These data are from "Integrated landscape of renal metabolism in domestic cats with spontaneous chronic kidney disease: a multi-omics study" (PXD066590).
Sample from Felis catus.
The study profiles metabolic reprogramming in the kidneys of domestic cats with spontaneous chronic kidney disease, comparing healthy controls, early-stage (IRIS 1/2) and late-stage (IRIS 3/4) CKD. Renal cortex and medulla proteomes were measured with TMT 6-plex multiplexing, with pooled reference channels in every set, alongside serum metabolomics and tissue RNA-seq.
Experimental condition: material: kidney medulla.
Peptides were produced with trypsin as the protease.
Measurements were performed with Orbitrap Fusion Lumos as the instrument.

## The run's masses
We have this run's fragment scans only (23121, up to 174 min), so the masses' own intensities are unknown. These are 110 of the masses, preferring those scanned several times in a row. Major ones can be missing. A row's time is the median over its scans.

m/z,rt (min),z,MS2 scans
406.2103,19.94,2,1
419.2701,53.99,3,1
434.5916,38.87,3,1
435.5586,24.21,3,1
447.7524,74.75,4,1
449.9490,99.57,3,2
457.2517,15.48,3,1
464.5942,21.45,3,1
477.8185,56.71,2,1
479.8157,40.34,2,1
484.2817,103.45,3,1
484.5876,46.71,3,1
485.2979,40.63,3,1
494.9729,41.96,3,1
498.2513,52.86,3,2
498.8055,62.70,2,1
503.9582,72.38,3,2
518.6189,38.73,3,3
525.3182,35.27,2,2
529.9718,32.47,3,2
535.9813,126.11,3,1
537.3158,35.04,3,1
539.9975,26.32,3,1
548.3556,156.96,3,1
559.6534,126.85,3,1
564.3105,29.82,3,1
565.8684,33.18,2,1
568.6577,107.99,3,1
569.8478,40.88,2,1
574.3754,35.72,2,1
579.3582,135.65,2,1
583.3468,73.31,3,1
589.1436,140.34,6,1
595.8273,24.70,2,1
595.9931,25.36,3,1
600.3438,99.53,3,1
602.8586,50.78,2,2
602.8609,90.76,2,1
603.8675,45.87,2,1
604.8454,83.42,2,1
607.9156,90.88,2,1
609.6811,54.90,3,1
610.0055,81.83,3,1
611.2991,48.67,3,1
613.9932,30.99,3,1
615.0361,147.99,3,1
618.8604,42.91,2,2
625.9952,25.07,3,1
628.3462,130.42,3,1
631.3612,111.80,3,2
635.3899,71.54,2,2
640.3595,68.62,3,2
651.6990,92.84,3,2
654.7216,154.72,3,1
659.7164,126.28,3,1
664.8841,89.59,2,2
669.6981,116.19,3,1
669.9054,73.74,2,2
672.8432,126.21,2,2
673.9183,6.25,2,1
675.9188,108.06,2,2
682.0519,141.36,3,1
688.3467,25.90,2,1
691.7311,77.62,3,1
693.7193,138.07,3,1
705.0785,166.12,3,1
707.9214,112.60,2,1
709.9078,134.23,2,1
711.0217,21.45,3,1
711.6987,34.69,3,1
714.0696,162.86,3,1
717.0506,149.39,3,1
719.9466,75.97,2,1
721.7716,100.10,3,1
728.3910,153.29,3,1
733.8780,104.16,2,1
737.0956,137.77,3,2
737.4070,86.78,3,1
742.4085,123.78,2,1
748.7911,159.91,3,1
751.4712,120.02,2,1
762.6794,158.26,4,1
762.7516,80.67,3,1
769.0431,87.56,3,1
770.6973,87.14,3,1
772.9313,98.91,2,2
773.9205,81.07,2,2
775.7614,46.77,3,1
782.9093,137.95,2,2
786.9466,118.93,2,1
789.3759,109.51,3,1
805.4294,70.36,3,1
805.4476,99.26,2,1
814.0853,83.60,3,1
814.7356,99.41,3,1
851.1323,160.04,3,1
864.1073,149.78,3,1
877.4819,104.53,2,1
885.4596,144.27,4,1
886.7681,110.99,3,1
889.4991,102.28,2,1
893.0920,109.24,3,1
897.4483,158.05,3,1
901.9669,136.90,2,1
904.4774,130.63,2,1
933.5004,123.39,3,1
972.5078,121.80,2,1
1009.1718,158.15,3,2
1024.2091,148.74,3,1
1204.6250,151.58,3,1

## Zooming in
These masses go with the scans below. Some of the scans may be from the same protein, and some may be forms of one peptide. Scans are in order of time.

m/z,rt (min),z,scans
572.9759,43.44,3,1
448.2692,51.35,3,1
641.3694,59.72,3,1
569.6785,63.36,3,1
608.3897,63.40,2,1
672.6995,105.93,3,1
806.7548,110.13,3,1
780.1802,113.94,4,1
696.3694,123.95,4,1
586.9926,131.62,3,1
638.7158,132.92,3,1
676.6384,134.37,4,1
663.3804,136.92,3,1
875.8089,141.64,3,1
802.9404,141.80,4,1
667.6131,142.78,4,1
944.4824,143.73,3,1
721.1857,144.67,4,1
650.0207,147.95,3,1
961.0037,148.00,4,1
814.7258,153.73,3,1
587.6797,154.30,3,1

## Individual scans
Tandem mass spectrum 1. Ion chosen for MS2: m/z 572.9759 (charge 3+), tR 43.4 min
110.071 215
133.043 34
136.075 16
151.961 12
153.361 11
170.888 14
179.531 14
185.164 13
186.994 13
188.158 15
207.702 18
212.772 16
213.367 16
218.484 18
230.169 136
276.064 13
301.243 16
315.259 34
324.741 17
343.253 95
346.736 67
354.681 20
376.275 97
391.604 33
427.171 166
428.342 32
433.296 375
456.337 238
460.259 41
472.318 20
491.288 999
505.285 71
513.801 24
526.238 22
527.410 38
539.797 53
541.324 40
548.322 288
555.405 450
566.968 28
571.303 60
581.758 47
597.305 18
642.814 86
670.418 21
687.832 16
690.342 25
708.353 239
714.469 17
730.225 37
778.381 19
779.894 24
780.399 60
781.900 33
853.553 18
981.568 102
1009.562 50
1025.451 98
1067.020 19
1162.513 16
Proposed peptides:
* (tmt)-LIVHN(-nh3)GYC(cam)DGK(tmt): moderate
Protein: Retinol binding protein 4 (RBP4, M5AXY1), if the peptide is right
Peak labels: b3 at 555.405, y2 at 433.296, y3 at 548.322, y4 at 708.353, b2 at 456.337, immonium H at 110.071, intact tag at 230.169, a7 at 981.568, y7 at 1025.451, y1 at 376.275, b1 at 343.253, b9^2 at 642.814, b7^2 at 505.285, b4^2 at 346.736, b7 at 1009.562, y8^2 at 581.758, a3 at 527.410, a1 at 315.259, immonium C(cam) at 133.043, a2 at 428.342, parent-H2O^3 at 566.968, y4-H2O at 690.342, y4^2 at 354.681, y8 at 1162.513, y10^2 at 687.832, immonium Y at 136.075, int C(cam)D at 276.064

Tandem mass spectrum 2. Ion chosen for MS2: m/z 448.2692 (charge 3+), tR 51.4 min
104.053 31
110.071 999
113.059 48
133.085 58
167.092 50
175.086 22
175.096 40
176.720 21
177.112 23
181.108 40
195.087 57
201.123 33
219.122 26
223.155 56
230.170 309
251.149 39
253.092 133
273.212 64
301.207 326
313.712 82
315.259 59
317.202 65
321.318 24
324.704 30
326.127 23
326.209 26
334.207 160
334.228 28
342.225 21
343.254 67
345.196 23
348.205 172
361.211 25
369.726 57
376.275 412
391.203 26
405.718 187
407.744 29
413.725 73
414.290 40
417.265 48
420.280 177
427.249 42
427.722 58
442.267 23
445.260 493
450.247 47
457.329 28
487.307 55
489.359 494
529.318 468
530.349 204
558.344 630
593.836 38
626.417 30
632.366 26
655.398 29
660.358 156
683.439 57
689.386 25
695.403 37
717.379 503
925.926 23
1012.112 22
Proposed peptides:
* (tmt)-IADMGHLK(tmt): very strong
Protein: DNA sliding clamp PCNA (PCNA, A0ABI7XM71)
Peak labels: immonium H at 110.071, b5 at 717.379, y2 at 489.359, b3 at 529.318, y1 at 376.275, intact tag at 230.170, b4 at 660.358, y3^2 at 313.712, b1 at 343.254, a1 at 315.259, b6^2 at 427.722, int GH at 195.087, y4 at 683.439, int HL-CO at 223.155, int GH-CO at 167.092, b2 at 414.290, int HL at 251.149, immonium M at 104.053, y3 at 626.417, y5^2 at 407.744, a4 at 632.366, a5 at 689.386, int MGH at 326.127, parent-H2O^3 at 442.267, y4^2 at 342.225

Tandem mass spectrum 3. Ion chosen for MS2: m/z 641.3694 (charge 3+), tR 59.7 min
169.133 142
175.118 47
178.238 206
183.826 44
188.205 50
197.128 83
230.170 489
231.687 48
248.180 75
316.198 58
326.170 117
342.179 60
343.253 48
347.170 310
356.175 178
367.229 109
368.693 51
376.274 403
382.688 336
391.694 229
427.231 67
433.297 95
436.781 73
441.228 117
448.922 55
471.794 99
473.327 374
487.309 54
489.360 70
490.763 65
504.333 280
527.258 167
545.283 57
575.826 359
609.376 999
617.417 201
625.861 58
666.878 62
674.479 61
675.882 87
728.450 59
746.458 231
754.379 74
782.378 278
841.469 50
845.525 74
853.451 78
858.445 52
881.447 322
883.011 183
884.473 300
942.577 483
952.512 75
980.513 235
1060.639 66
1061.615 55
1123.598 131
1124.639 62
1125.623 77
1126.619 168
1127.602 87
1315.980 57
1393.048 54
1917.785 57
Proposed peptides:
* (tmt)-HC(cam)PSAVVPVELQK(tmt): very strong
Protein: Family with sequence similarity 120A (FAM120A, A0ABI7WZ86)
Peak labels: intact tag at 230.170, y6 at 942.577, y1 at 376.274, b5-H2O^2 at 382.688, b6 at 881.447, b4-H2O^2 at 347.170, y2 at 504.333, b5 at 782.378, b7 at 980.513, y4 at 746.458, b5^2 at 391.694, y3 at 617.417, b4^2 at 356.175, b2 at 527.258, int VP-CO at 169.133, int PVE at 326.170, b6^2 at 441.228, b1 at 367.229, y6^2 at 471.794, int VP at 197.128, a6 at 853.451, a5 at 754.379, y5 at 845.525, b7^2 at 490.763, y4-H2O at 728.450, y2-NH3 at 487.309

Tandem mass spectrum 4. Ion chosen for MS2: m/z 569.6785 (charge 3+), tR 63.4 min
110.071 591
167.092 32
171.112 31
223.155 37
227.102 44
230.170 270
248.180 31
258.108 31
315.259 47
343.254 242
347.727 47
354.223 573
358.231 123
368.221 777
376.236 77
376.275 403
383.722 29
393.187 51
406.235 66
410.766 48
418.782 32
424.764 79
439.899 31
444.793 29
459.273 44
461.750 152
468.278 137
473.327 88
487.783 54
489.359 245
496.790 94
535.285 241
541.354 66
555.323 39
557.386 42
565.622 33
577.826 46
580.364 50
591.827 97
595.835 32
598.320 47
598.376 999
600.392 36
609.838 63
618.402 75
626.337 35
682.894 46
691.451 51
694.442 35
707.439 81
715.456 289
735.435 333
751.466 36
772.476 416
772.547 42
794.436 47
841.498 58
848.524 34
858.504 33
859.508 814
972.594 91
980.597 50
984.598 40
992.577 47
Proposed peptides:
* (tmt)-LPTGHISGPEIK(tmt): very strong
Protein: PDZ domain-containing protein (AHNAK, A0ABI8ARC1)
Peak labels: b4 at 598.376, y6 at 859.508, b5^2 at 368.221, immonium H at 110.071, y5 at 772.476, y1 at 376.275, b5 at 735.435, y4 at 715.456, intact tag at 230.170, y2 at 489.359, b1 at 343.254, b7^2 at 468.278, y4^2 at 358.231, b8^2 at 496.790, y7 at 972.594, a5 at 707.439, b6^2 at 424.764, y3 at 618.402, b3 at 541.354, b10^2 at 609.838, y6-H2O at 841.498, b8-H2O^2 at 487.783, int PTGH at 393.187, b4-H2O at 580.364, a1 at 315.259, b8 at 992.577, y11^2 at 682.894, b7-H2O^2 at 459.273, int PE at 227.102, y8^2 at 555.323, y3-H2O at 600.392, b6 at 848.524

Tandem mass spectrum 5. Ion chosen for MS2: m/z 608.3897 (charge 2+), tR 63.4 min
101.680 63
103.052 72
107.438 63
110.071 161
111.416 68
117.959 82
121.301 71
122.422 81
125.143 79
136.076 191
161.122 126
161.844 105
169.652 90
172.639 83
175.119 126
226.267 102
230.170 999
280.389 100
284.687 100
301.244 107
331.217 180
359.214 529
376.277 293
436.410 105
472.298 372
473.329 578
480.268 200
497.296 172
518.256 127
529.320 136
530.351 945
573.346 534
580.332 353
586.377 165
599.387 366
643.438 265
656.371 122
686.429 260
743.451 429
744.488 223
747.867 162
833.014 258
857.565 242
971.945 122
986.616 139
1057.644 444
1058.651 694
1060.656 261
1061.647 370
Proposed peptides:
* (tmt)-ELTIGPK(tmt): very strong
Protein: Protein S100 (S100A6, A0ABI7WQN5)
Peak labels: intact tag at 230.170, y3 at 530.351, y2 at 473.329, b3 at 573.346, b1 at 359.214, b5 at 743.451, b2 at 472.298, parent-H2O^2 at 599.387, y1 at 376.277, y4 at 643.438, b4 at 686.429, y6 at 857.565, y5 at 744.488, a1 at 331.217

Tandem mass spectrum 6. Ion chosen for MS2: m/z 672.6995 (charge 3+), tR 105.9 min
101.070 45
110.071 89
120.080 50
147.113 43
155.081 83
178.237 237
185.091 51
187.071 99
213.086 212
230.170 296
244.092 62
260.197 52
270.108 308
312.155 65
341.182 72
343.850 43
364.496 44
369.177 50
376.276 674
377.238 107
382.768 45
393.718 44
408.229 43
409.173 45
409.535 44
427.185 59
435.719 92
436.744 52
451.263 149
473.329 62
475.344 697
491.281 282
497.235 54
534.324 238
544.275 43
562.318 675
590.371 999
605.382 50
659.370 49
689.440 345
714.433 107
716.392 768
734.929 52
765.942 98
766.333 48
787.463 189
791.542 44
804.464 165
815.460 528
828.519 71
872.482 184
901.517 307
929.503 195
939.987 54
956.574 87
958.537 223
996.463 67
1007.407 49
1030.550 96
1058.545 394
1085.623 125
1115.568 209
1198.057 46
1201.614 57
Proposed peptides:
* (tmt)-FNAPGVGGEGPDVDVK(tmt): very strong
Protein: PDZ domain-containing protein (AHNAK, A0ABI8ARC1)
Peak labels: y3 at 590.371, b5 at 716.392, y2 at 475.344, b3 at 562.318, y1 at 376.276, b6 at 815.460, b9 at 1058.545, y4 at 689.440, int GPD at 270.108, y6 at 901.517, intact tag at 230.170, b2 at 491.281, a3 at 534.324, y7 at 958.537, int PD at 213.086, b10 at 1115.568, b8 at 929.503, a6 at 787.463, b7 at 872.482, y5 at 804.464, y6^2 at 451.263, b1 at 377.238, int GE at 187.071, a9 at 1030.550, int PG at 155.081, int PDV at 312.155, int GGE at 244.092, int PDVD at 427.185, int PGVGGE at 497.235, int PD-CO at 185.091, immonium F at 120.080, int GPDV at 369.177, b4 at 659.370

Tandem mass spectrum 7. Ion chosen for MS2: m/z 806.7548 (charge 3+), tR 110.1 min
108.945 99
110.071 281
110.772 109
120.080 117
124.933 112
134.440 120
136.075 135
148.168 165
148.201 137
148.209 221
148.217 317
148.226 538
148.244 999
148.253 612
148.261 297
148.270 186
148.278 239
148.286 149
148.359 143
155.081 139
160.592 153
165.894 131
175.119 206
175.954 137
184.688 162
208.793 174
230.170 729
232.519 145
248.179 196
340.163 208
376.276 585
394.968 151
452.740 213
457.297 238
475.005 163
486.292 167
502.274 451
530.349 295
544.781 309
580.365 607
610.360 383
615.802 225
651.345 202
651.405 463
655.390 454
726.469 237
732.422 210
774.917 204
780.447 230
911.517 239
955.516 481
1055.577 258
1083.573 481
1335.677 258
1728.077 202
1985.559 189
Proposed peptides:
* (tmt)-LNPTWNQPNQDTEAGFK(tmt): strong
Protein: MYG1 exonuclease (MYG1, A0ABI7Z8Z2)
Peak labels: intact tag at 230.170, y3 at 580.365, y1 at 376.276, b7 at 1083.573, b6 at 955.516, y4 at 651.405, b4 at 655.390, y10 at 1335.677, a7 at 1055.577, b2 at 457.297, y5 at 780.447, int NQP at 340.163, immonium F at 120.080

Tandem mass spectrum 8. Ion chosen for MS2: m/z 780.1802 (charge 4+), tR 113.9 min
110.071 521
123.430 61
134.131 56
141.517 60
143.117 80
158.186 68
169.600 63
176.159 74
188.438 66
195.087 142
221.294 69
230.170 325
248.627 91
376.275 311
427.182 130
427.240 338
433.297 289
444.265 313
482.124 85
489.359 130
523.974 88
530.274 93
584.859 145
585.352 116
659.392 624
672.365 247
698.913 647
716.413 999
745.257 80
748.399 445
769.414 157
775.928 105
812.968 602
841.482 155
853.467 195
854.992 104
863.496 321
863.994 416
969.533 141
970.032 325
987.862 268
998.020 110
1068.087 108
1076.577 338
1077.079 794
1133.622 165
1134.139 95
Proposed peptides:
* (tmt)-VDVK(tmt)GPNLDIDTPDVDIHGPEGK(tmt): very strong
Protein: PDZ domain-containing protein (AHNAK, A0ABI8ARC1)
Peak labels: y5 at 716.413, b16^2 isotope at 1077.079, b9^2 at 698.913, y4 at 659.392, b11^2 at 812.968, immonium H at 110.071, b12^2 isotope at 863.994, b16^2 at 1076.577, y6^2 at 427.240, intact tag at 230.170, b14^2 isotope at 970.032, b12^2 at 863.496, b2 at 444.265, y1 at 376.275, y2 at 433.297, y6 at 853.467, b7^2 at 584.859, int HG at 195.087, b14^2 at 969.533, int PDVD at 427.182, parent-NH3^4 at 775.928

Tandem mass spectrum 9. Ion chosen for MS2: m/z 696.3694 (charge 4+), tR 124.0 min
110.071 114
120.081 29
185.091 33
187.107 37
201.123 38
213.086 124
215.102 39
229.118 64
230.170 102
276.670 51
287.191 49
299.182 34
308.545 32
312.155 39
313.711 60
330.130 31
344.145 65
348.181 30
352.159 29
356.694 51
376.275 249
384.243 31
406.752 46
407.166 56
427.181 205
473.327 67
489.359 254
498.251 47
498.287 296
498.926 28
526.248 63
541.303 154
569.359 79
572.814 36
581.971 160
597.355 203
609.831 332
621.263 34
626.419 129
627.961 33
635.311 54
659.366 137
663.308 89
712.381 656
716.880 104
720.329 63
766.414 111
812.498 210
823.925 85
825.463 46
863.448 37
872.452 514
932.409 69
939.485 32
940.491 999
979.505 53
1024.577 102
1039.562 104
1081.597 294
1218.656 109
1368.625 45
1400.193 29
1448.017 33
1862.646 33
Proposed peptides:
* (tmt)-GPNVDIDVPDVDVHGPDWHLK(tmt): very strong
Protein: PDZ domain-containing protein (AHNAK, A0ABI8ARC1)
Peak labels: b7 at 940.491, b5 at 712.381, y13^2 at 872.452, y8^2 at 609.831, b3 at 498.287, y7 at 1081.597, y2 at 489.359, y1 at 376.275, y4 at 812.498, int DVPD at 427.181, b4 at 597.355, y13^3 at 581.971, y7^2 at 541.303, y9^2 at 659.366, y3 at 626.419, int PD at 213.086, immonium H at 110.071, y11^2 at 766.414, y8 at 1218.656, b8 at 1039.562, y10^2 at 716.880, y6 at 1024.577, intact tag at 230.170, int PDVDVH at 663.308, y12^2 at 823.925, a4 at 569.359, int DID at 344.145, int DI at 229.118, int PDVDV at 526.248, y3^2 at 313.711, int HGPD at 407.166, y15^2 at 979.505, b1 at 287.191, b6 at 825.463, y4^2 at 406.752, int VD at 215.102, int DVP at 312.155, int DI-CO at 201.123, int VD-CO at 187.107, y13-H2O^2 at 863.448, int PD-CO at 185.091, int DVD at 330.130, b2 at 384.243, int DVH at 352.159

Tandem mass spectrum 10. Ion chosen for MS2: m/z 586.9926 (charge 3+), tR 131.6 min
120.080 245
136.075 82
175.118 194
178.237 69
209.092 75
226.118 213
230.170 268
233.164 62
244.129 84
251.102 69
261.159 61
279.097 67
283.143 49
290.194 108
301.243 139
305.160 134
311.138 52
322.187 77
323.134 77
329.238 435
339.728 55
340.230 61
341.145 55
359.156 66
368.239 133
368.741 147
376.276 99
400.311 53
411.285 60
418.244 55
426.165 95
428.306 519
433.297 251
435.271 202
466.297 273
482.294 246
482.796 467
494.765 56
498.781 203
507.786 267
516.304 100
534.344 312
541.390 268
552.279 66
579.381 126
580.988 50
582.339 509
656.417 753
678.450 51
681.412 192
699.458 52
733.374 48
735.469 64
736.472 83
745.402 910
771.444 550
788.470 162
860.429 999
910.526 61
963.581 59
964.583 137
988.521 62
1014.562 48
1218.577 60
Proposed peptides:
* VVLDDK(tmt)DYFLFR: very strong
Protein: 10 kDa heat shock protein, mitochondrial (A0ABI7YC17)
Peak labels: y6 at 860.429, y5 at 745.402, y4 at 582.339, intact tag at 230.170, b7^2 at 507.786, immonium F at 120.080, b7-H2O^2 at 498.781, y3 at 435.271, y1 at 175.118, y2-NH3 at 305.160, int DYF at 426.165, immonium Y at 136.075, y2 at 322.187, y3-NH3 at 418.244, parent-H2O^3 at 580.988, b7 at 1014.562

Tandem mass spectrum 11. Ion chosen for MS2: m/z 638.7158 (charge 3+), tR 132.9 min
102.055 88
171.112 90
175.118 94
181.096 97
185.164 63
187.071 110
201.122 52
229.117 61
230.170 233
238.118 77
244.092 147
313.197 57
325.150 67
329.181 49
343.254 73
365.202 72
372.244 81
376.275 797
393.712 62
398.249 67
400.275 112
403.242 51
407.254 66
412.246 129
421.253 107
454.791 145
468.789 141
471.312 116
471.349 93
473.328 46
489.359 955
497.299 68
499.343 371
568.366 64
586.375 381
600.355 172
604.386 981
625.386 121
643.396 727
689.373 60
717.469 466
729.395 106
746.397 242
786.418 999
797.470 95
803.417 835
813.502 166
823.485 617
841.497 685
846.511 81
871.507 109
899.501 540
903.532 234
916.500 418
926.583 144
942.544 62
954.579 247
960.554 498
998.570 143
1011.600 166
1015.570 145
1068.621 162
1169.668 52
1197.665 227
Proposed peptides:
* (tmt)-IGVSGPTLGGELDLK(tmt): very strong
Protein: PDZ domain-containing protein (AHNAK, A0ABI8ARC1)
Peak labels: y3 at 604.386, y2 at 489.359, y1 at 376.275, b5 at 643.396, b7 at 841.497, b7-H2O at 823.485, y7 at 960.554, y4 at 717.469, b4 at 586.375, b3 at 499.343, b8 at 954.579, y6 at 903.532, intact tag at 230.170, b11 at 1197.665, a7 at 813.502, b9 at 1011.600, b10 at 1068.621, int GGE at 244.092, a8 at 926.583, b5-H2O at 625.386, b2 at 400.275, int GE at 187.071, a3 at 471.349, int LG at 171.112, immonium E at 102.055, y5 at 846.511, b1 at 343.254, b4-H2O at 568.366, y7-H2O at 942.544, int LD at 229.117, int LD-CO at 201.122, a11 at 1169.668, int TLGG at 329.181

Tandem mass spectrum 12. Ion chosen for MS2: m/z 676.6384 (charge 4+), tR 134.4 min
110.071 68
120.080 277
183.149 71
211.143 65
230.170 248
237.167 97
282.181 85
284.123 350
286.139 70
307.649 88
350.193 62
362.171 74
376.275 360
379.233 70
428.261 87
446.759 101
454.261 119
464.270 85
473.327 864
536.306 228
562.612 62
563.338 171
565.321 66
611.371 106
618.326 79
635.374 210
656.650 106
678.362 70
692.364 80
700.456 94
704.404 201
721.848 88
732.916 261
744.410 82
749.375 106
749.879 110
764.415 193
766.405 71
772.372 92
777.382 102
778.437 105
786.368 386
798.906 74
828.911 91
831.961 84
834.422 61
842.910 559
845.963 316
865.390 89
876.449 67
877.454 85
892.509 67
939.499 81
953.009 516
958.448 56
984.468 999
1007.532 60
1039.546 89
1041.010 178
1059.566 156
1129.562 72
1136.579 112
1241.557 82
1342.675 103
Proposed peptides:
* (tmt)-FSVPGFK(tmt)GEGPEVDVNLPK(tmt): very strong
Protein: PDZ domain-containing protein (AHNAK, A0ABI8ARC1)
Peak labels: y2 at 473.327, b14^2 at 953.009, y1 at 376.275, int EGP at 284.123, b12^2 at 845.963, immonium F at 120.080, b10^2 at 732.916, intact tag at 230.170, b9^2 at 704.404, b3 at 563.338, b16^2 at 1059.566, b7^2 at 611.371, y2^2 at 237.167, y4 at 700.456, b2 at 464.270

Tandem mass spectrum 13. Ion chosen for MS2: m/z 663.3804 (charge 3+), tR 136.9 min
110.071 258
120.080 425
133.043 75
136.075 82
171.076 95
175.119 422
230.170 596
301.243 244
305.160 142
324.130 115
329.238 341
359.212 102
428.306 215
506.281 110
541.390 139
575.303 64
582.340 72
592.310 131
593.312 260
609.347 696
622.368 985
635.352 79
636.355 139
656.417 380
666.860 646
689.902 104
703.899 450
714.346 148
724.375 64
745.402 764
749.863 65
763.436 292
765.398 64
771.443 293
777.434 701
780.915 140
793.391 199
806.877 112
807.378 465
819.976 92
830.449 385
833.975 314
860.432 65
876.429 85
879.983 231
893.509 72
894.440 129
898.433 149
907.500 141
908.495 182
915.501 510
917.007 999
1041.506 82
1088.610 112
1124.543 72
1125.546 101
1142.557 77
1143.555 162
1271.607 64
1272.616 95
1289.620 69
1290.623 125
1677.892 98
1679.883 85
Against scan 10, the neutral mass is about 229.16 Da heavier. Recurring here: scan 10's y1, y4, y5 and y6. Moved by the same mass, divided by the ion's charge: that scan's b7^2 to 622.368.
Proposed peptides:
* (tmt)-VVLDDK(tmt)DYFLFR: very strong
Protein: 10 kDa heat shock protein, mitochondrial (A0ABI7YC17)
Peak labels: b7^2 at 622.368, y5 at 745.402, b9^2 at 777.434, y7^2 at 609.347, y8^2 at 666.860, intact tag at 230.170, b8^2 at 703.899, immonium F at 120.080, y1 at 175.119, y11^2 at 830.449, b4 at 656.417, b1 at 329.238, b10^2 at 833.975, b5 at 771.443, a1 at 301.243, b2 at 428.306, y2-NH3 at 305.160, y10^2 at 780.915, int K(tmt)DY at 636.355, b3 at 541.390, immonium Y at 136.075, y4 at 582.340, y6 at 860.432, y9^2 at 724.375

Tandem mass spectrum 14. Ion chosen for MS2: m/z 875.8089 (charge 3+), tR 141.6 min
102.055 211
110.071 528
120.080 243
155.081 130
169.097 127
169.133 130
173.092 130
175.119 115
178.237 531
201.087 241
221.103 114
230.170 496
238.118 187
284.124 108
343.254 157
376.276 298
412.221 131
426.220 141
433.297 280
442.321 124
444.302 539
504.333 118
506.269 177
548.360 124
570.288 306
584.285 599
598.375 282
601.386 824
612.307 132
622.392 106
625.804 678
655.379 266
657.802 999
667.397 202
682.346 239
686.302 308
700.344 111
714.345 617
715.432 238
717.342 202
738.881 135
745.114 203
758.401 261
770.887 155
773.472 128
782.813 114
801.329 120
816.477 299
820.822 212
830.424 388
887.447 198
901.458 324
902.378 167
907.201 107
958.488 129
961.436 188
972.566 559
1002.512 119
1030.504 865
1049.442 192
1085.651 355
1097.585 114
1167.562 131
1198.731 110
Proposed peptides: no peptide assigned

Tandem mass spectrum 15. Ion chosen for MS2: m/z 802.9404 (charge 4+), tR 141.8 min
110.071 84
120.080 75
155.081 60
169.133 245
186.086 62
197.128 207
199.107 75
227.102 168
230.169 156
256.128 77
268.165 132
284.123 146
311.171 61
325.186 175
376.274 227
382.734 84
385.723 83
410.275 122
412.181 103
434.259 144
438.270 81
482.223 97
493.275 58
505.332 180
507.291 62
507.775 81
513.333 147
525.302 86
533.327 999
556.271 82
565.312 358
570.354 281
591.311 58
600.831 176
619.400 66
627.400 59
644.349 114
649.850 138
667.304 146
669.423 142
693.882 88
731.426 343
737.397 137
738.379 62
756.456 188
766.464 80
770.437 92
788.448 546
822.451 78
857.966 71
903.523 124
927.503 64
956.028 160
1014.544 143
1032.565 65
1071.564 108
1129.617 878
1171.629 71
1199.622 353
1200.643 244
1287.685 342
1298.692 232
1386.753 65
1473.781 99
Proposed peptides:
* (tmt)-FGVPTGPEGQVPVAGLSVSAPEFSVGHK(tmt): very strong
Protein: PDZ domain-containing protein (AHNAK, A0ABI8ARC1)
Peak labels: b3 at 533.327, y8 at 1129.617, b6 at 788.448, y8^2 at 565.312, b10 at 1199.622, b5 at 731.426, y10 at 1287.685, y3 at 570.354, int VP-CO at 169.133, b11 at 1298.692, y1 at 376.274, int VP at 197.128, y5 at 756.456, a3 at 505.332, y9^2 at 600.831, int QVP at 325.186, int PE at 227.102, y17^2 at 956.028, intact tag at 230.169, y2 at 513.333, int GPE at 284.123, b2 at 434.259, b8 at 1014.544, y4 at 669.423, y12^2 at 737.397, int PVA at 268.165, y6 at 903.523, y10^2 at 644.349, b9 at 1071.564, int PEGQ at 412.181, y12 at 1473.781, int PTGPE at 482.223, b6-H2O at 770.437, y11^2 at 693.882, int PVAGLS at 525.302, immonium H at 110.071, int PVAGL at 438.270, y7-H2O^2 at 507.775, y14^2 at 822.451, int PTG at 256.128, immonium F at 120.080, int PT at 199.107, y15^2 at 857.966, a10 at 1171.629, y11 at 1386.753, y7 at 1032.565, int GQ at 186.086, int GP at 155.081

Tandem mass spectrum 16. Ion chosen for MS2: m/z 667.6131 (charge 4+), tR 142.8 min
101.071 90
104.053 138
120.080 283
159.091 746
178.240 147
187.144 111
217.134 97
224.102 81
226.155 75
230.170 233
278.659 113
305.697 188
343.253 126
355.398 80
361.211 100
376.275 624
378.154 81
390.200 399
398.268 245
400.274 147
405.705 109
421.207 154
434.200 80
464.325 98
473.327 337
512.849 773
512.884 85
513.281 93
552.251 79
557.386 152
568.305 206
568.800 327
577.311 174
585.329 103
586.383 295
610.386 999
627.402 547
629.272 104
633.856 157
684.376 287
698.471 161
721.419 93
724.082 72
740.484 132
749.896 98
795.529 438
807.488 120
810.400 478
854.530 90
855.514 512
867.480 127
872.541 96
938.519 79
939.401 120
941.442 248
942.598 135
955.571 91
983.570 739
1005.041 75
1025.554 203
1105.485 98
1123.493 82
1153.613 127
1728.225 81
Proposed peptides:
* (tmt)-LGLNLDQWMTIQSAEQPHK(tmt): very strong
Protein: NADH dehydrogenase [ubiquinone] iron-sulfur protein 5 (NDUFS5, A0ABI8AEE7)
Peak labels: y3 at 610.386, immonium W at 159.091, b7 at 983.570, y1 at 376.275, b4 at 627.402, b6 at 855.514, y8-NH3^2 at 568.800, y10^2 at 684.376, intact tag at 230.170, y8-H2O^2 at 568.305, y7 at 1025.554, y3^2 at 305.697, y8^2 at 577.311, y9^2 at 633.856, b2 at 400.274, immonium M at 104.053, b5 at 740.484, y8 at 1153.613, y5 at 867.480, b1 at 343.253, y4-NH3^2 at 361.211, y11^2 at 749.896, y4-NH3 at 721.419, y7^2 at 513.281, a7 at 955.571, immonium Q at 101.071, y6 at 938.519

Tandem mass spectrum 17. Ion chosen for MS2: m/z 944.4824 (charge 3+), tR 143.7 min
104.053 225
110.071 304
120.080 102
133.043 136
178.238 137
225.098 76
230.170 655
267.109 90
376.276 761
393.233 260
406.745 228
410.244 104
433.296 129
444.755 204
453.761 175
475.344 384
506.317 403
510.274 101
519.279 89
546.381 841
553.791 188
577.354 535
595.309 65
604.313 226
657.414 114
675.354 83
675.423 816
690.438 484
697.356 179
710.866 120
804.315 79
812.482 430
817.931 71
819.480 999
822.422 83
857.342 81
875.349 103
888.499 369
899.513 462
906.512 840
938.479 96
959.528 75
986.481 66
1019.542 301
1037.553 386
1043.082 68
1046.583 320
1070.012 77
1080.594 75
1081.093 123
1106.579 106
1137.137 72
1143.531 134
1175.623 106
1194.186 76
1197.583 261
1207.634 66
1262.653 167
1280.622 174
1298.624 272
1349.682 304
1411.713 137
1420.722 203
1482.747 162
Proposed peptides:
* (tmt)-YLALESMC(cam)TLASSEFSHEAVK(tmt): very strong
Protein: AP-2 complex subunit alpha (AP2A2, A0ABI7W4J1)
Peak labels: b5 at 819.480, y3 at 546.381, b6 at 906.512, y4 at 675.423, y1 at 376.276, intact tag at 230.170, b3 at 577.354, b4 at 690.438, y6 at 899.513, y5 at 812.482, b2 at 506.317, b7 at 1037.553, y2 at 475.344, b6-H2O at 888.499, y7 at 1046.583, immonium H at 110.071, y10 at 1349.682, b7-H2O at 1019.542, b9 at 1298.624, b8 at 1197.583, b1 at 393.233, y5^2 at 406.745, immonium M at 104.053, y11 at 1420.722, b9-H2O at 1280.622, y9 at 1262.653, b11 at 1482.747, b10 at 1411.713, immonium C(cam) at 133.043, b18^2 at 1143.531, y11^2 at 710.866, y4-H2O at 657.414, y8 at 1175.623, immonium F at 120.080, parent-H2O^3 at 938.479, int HE at 267.109, y10^2 at 675.354, b17-H2O^2 at 1070.012, int SH at 225.098, y13^2 at 817.931

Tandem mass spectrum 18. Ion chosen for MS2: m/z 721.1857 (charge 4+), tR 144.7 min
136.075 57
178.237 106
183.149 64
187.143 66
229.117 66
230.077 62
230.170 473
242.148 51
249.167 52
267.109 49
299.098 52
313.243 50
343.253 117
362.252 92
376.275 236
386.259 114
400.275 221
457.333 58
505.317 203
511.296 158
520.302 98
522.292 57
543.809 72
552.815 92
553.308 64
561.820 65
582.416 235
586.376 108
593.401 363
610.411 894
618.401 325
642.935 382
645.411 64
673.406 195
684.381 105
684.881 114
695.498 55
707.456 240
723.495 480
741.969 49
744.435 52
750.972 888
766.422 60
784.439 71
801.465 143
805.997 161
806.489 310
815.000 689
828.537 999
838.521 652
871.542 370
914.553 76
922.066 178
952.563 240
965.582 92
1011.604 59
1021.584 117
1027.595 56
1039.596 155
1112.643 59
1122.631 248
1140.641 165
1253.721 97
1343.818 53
Proposed peptides:
* (tmt)-IGPILDNSTLQSEVK(tmt)PILEK(tmt): very strong
Protein: Protein phosphatase 2 scaffold subunit Aalpha (PPP2R1A, A0ABI8AHM3)
Peak labels: y5 at 828.537, b4 at 610.411, y9^2 at 750.972, y10^2 at 815.000, b6 at 838.521, b5 at 723.495, intact tag at 230.170, y7^2 at 642.935, y11^2 at 871.542, y6^2 at 593.401, y3 at 618.401, y10-NH3^2 at 806.489, b9-H2O at 1122.631, y8^2 at 707.456, b7 at 952.563, y1 at 376.275, a4 at 582.416, b2 at 400.275, y2 at 505.317, int SEVK(tmt) at 673.406, y12^2 at 922.066, b9 at 1140.641, y10-H2O^2 at 805.997, b8 at 1039.596, b1 at 343.253, b8-H2O at 1021.584, int EVK(tmt) at 586.376, b10 at 1253.721, y13^2 at 965.582, int LD at 229.117, int DN at 230.077, a8 at 1011.604, a9 at 1112.643, int VK(tmt) at 457.333, b15^2 at 1027.595, a5 at 695.498, int LQ at 242.148, y9-H2O^2 at 741.969

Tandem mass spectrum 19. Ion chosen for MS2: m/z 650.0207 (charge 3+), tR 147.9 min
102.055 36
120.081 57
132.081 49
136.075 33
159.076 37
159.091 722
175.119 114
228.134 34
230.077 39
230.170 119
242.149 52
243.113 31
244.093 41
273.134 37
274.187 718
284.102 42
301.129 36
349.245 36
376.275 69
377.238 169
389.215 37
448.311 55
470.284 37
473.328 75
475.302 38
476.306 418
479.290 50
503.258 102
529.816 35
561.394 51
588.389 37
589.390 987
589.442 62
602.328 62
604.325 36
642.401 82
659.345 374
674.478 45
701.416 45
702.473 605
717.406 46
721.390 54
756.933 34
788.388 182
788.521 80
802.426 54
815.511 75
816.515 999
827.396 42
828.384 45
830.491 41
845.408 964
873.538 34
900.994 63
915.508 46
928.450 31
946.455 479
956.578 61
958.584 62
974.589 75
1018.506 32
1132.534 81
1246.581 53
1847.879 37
Proposed peptides:
* (tmt)-FVLINWTGEGVNDVR: very strong
Protein: Drebrin like (A0ABI7X5Z9)
Peak labels: b5 at 816.515, b3 at 589.390, y8 at 845.408, immonium W at 159.091, y2 at 274.187, b4 at 702.473, y9 at 946.455, b2 at 476.306, y6 at 659.345, y7 at 788.388, b1 at 377.238, intact tag at 230.170, y1 at 175.119, y4 at 503.258, y10 at 1132.534, a5 at 788.521, y5 at 602.328, immonium F at 120.081, a2 at 448.311, y11 at 1246.581, a3 at 561.394, a4 at 674.478, y8-NH3 at 828.384, y8-H2O at 827.396, int GEG at 244.093, int ND at 230.077, int NW-CO at 273.134, int TG at 159.076, y3 at 389.215, int NW at 301.129, a1 at 349.245, immonium E at 102.055, int IN at 228.134, y9-H2O at 928.450

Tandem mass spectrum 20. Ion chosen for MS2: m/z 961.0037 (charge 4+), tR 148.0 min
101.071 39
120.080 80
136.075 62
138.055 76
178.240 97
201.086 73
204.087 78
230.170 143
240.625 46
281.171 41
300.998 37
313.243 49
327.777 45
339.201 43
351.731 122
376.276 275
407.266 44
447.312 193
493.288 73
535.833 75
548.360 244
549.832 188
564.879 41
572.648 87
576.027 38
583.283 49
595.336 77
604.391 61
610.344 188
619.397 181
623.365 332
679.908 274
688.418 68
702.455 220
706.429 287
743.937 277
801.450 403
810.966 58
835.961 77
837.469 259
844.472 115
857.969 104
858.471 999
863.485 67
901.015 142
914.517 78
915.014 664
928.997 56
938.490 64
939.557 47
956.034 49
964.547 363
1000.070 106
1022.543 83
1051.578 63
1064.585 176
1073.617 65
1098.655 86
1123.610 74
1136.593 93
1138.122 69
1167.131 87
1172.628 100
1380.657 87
Proposed peptides:
* (tmt)-K(tmt)DPEGLFLQDNIVAEFSVDENGQMSATAK(tmt): very strong
Protein: Retinol binding protein 4 (RBP4, M5AXY1)
Peak labels: b11^2 at 858.471, b12^2 at 915.014, b10^2 at 801.450, b13^2 at 964.547, b7^2 at 623.365, y5 at 706.429, b9^2 at 743.937, y1 at 376.276, b8^2 at 679.908, y6 at 837.469, y3 at 548.360, b2 at 702.455, y2 at 447.312, b6^2 at 549.832, y4 at 619.397, b15^2 at 1064.585, intact tag at 230.170, b2^2 at 351.731, b14^2 at 1000.070, b17-H2O^2 at 1172.628, y9 at 1136.593, y11 at 1380.657, b6 at 1098.655, y8 at 1022.543, immonium F at 120.080, b5^2 at 493.288, int AE at 201.086, b16^2 at 1138.122, y5-H2O at 688.418, b13-NH3^2 at 956.034, immonium Q at 101.071

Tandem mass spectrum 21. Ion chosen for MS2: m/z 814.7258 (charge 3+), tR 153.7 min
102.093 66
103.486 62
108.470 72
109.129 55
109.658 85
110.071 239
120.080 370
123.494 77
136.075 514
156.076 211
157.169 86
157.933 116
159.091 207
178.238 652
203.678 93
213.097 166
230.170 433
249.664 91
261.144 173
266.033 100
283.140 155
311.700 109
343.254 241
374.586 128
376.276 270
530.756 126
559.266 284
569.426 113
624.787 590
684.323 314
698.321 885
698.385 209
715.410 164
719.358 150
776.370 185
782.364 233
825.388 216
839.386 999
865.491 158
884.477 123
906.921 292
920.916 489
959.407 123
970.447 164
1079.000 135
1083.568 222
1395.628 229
Proposed peptides:
* (tmt)-GYGPDGHFGMFPANYVELIE: very strong
Protein: Drebrin like (A0ABI7X5Z9)
Peak labels: b14^2 at 839.386, b11^2 at 698.321, b10^2 at 624.787, immonium Y at 136.075, b15^2 at 920.916, intact tag at 230.170, immonium F at 120.080, b9^2 at 559.266, immonium H at 110.071, b13^2 at 782.364, b11 at 1395.628, y14-NH3^2 at 825.388, b6 at 776.370, y2 at 261.144, b16^2 at 970.447, int PAN at 283.140, b5 at 719.358, b8^2 at 530.756

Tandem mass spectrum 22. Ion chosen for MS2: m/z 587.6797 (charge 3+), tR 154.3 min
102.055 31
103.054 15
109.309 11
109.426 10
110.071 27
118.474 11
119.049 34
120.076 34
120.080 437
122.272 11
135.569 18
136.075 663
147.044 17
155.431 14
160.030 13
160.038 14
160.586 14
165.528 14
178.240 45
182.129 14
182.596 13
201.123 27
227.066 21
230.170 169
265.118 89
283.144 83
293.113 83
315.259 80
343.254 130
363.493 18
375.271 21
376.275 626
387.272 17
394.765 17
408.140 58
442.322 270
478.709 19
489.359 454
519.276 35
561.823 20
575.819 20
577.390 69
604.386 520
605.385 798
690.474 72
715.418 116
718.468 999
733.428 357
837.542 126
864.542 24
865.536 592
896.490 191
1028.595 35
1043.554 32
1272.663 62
Proposed peptides:
* (tmt)-IVYLFYEDLK(tmt): very strong
Protein: Sulfotransferase (SULT1C4, A0ABI7VZS8)
Peak labels: b4 at 718.468, b3 at 605.385, immonium Y at 136.075, y1 at 376.275, b5 at 865.536, y3 at 604.386, y2 at 489.359, immonium F at 120.080, y4 at 733.428, b2 at 442.322, y5 at 896.490, intact tag at 230.170, b1 at 343.254, a5 at 837.542, y4-H2O at 715.418, int YE-CO at 265.118, int YE at 293.113, a1 at 315.259, a4 at 690.474, a3 at 577.390, b8 at 1272.663, int YED at 408.140, b6 at 1028.595, y6 at 1043.554, immonium E at 102.055

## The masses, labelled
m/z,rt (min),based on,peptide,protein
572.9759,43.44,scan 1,(tmt)-LIVHN(-nh3)GYC(cam)DGK(tmt) (uncertain),"RBP4, if the peptide is right"
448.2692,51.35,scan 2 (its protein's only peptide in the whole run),(tmt)-IADMGHLK(tmt),PCNA (rests on one peptide)
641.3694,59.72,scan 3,(tmt)-HC(cam)PSAVVPVELQK(tmt),FAM120A
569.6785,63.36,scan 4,(tmt)-LPTGHISGPEIK(tmt),AHNAK
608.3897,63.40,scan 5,(tmt)-ELTIGPK(tmt),S100A6
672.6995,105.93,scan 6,(tmt)-FNAPGVGGEGPDVDVK(tmt),AHNAK
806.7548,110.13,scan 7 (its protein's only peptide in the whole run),(tmt)-LNPTWNQPNQDTEAGFK(tmt),MYG1 (rests on one peptide)
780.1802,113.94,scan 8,(tmt)-VDVK(tmt)GPNLDIDTPDVDIHGPEGK(tmt),AHNAK
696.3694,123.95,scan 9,(tmt)-GPNVDIDVPDVDVHGPDWHLK(tmt),AHNAK
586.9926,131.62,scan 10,VVLDDK(tmt)DYFLFR,"10 kDa heat shock protein, mitochondrial (A0ABI7YC17)"
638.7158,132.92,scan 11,(tmt)-IGVSGPTLGGELDLK(tmt),AHNAK
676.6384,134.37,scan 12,(tmt)-FSVPGFK(tmt)GEGPEVDVNLPK(tmt),AHNAK
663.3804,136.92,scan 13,(tmt)-VVLDDK(tmt)DYFLFR,"10 kDa heat shock protein, mitochondrial (A0ABI7YC17)"
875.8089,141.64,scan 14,not assigned,-
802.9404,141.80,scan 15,(tmt)-FGVPTGPEGQVPVAGLSVSAPEFSVGHK(tmt),AHNAK
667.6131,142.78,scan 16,(tmt)-LGLNLDQWMTIQSAEQPHK(tmt),NDUFS5
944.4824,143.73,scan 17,(tmt)-YLALESMC(cam)TLASSEFSHEAVK(tmt),AP2A2
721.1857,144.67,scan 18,(tmt)-IGPILDNSTLQSEVK(tmt)PILEK(tmt),PPP2R1A
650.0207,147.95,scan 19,(tmt)-FVLINWTGEGVNDVR,Drebrin like (A0ABI7X5Z9)
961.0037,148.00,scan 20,(tmt)-K(tmt)DPEGLFLQDNIVAEFSVDENGQMSATAK(tmt),RBP4
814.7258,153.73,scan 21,(tmt)-GYGPDGHFGMFPANYVELIE,Drebrin like (A0ABI7X5Z9)
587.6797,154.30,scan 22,(tmt)-IVYLFYEDLK(tmt),SULT1C4

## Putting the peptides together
- Scans 4, 6, 8, 9, 11, 12 and 15: 7 peptides of PDZ domain-containing protein (AHNAK, A0ABI8ARC1). These scans cover residues 316-343, 634-649, 1260-1278, 4282-4302, 4540-4562, 4789-4803 and 5383-5394 of its 5751 residues.
- Scans 19 and 21: 2 peptides of Drebrin like (A0ABI7X5Z9). These scans cover residues 168-182 and 517-536 of its 536 residues.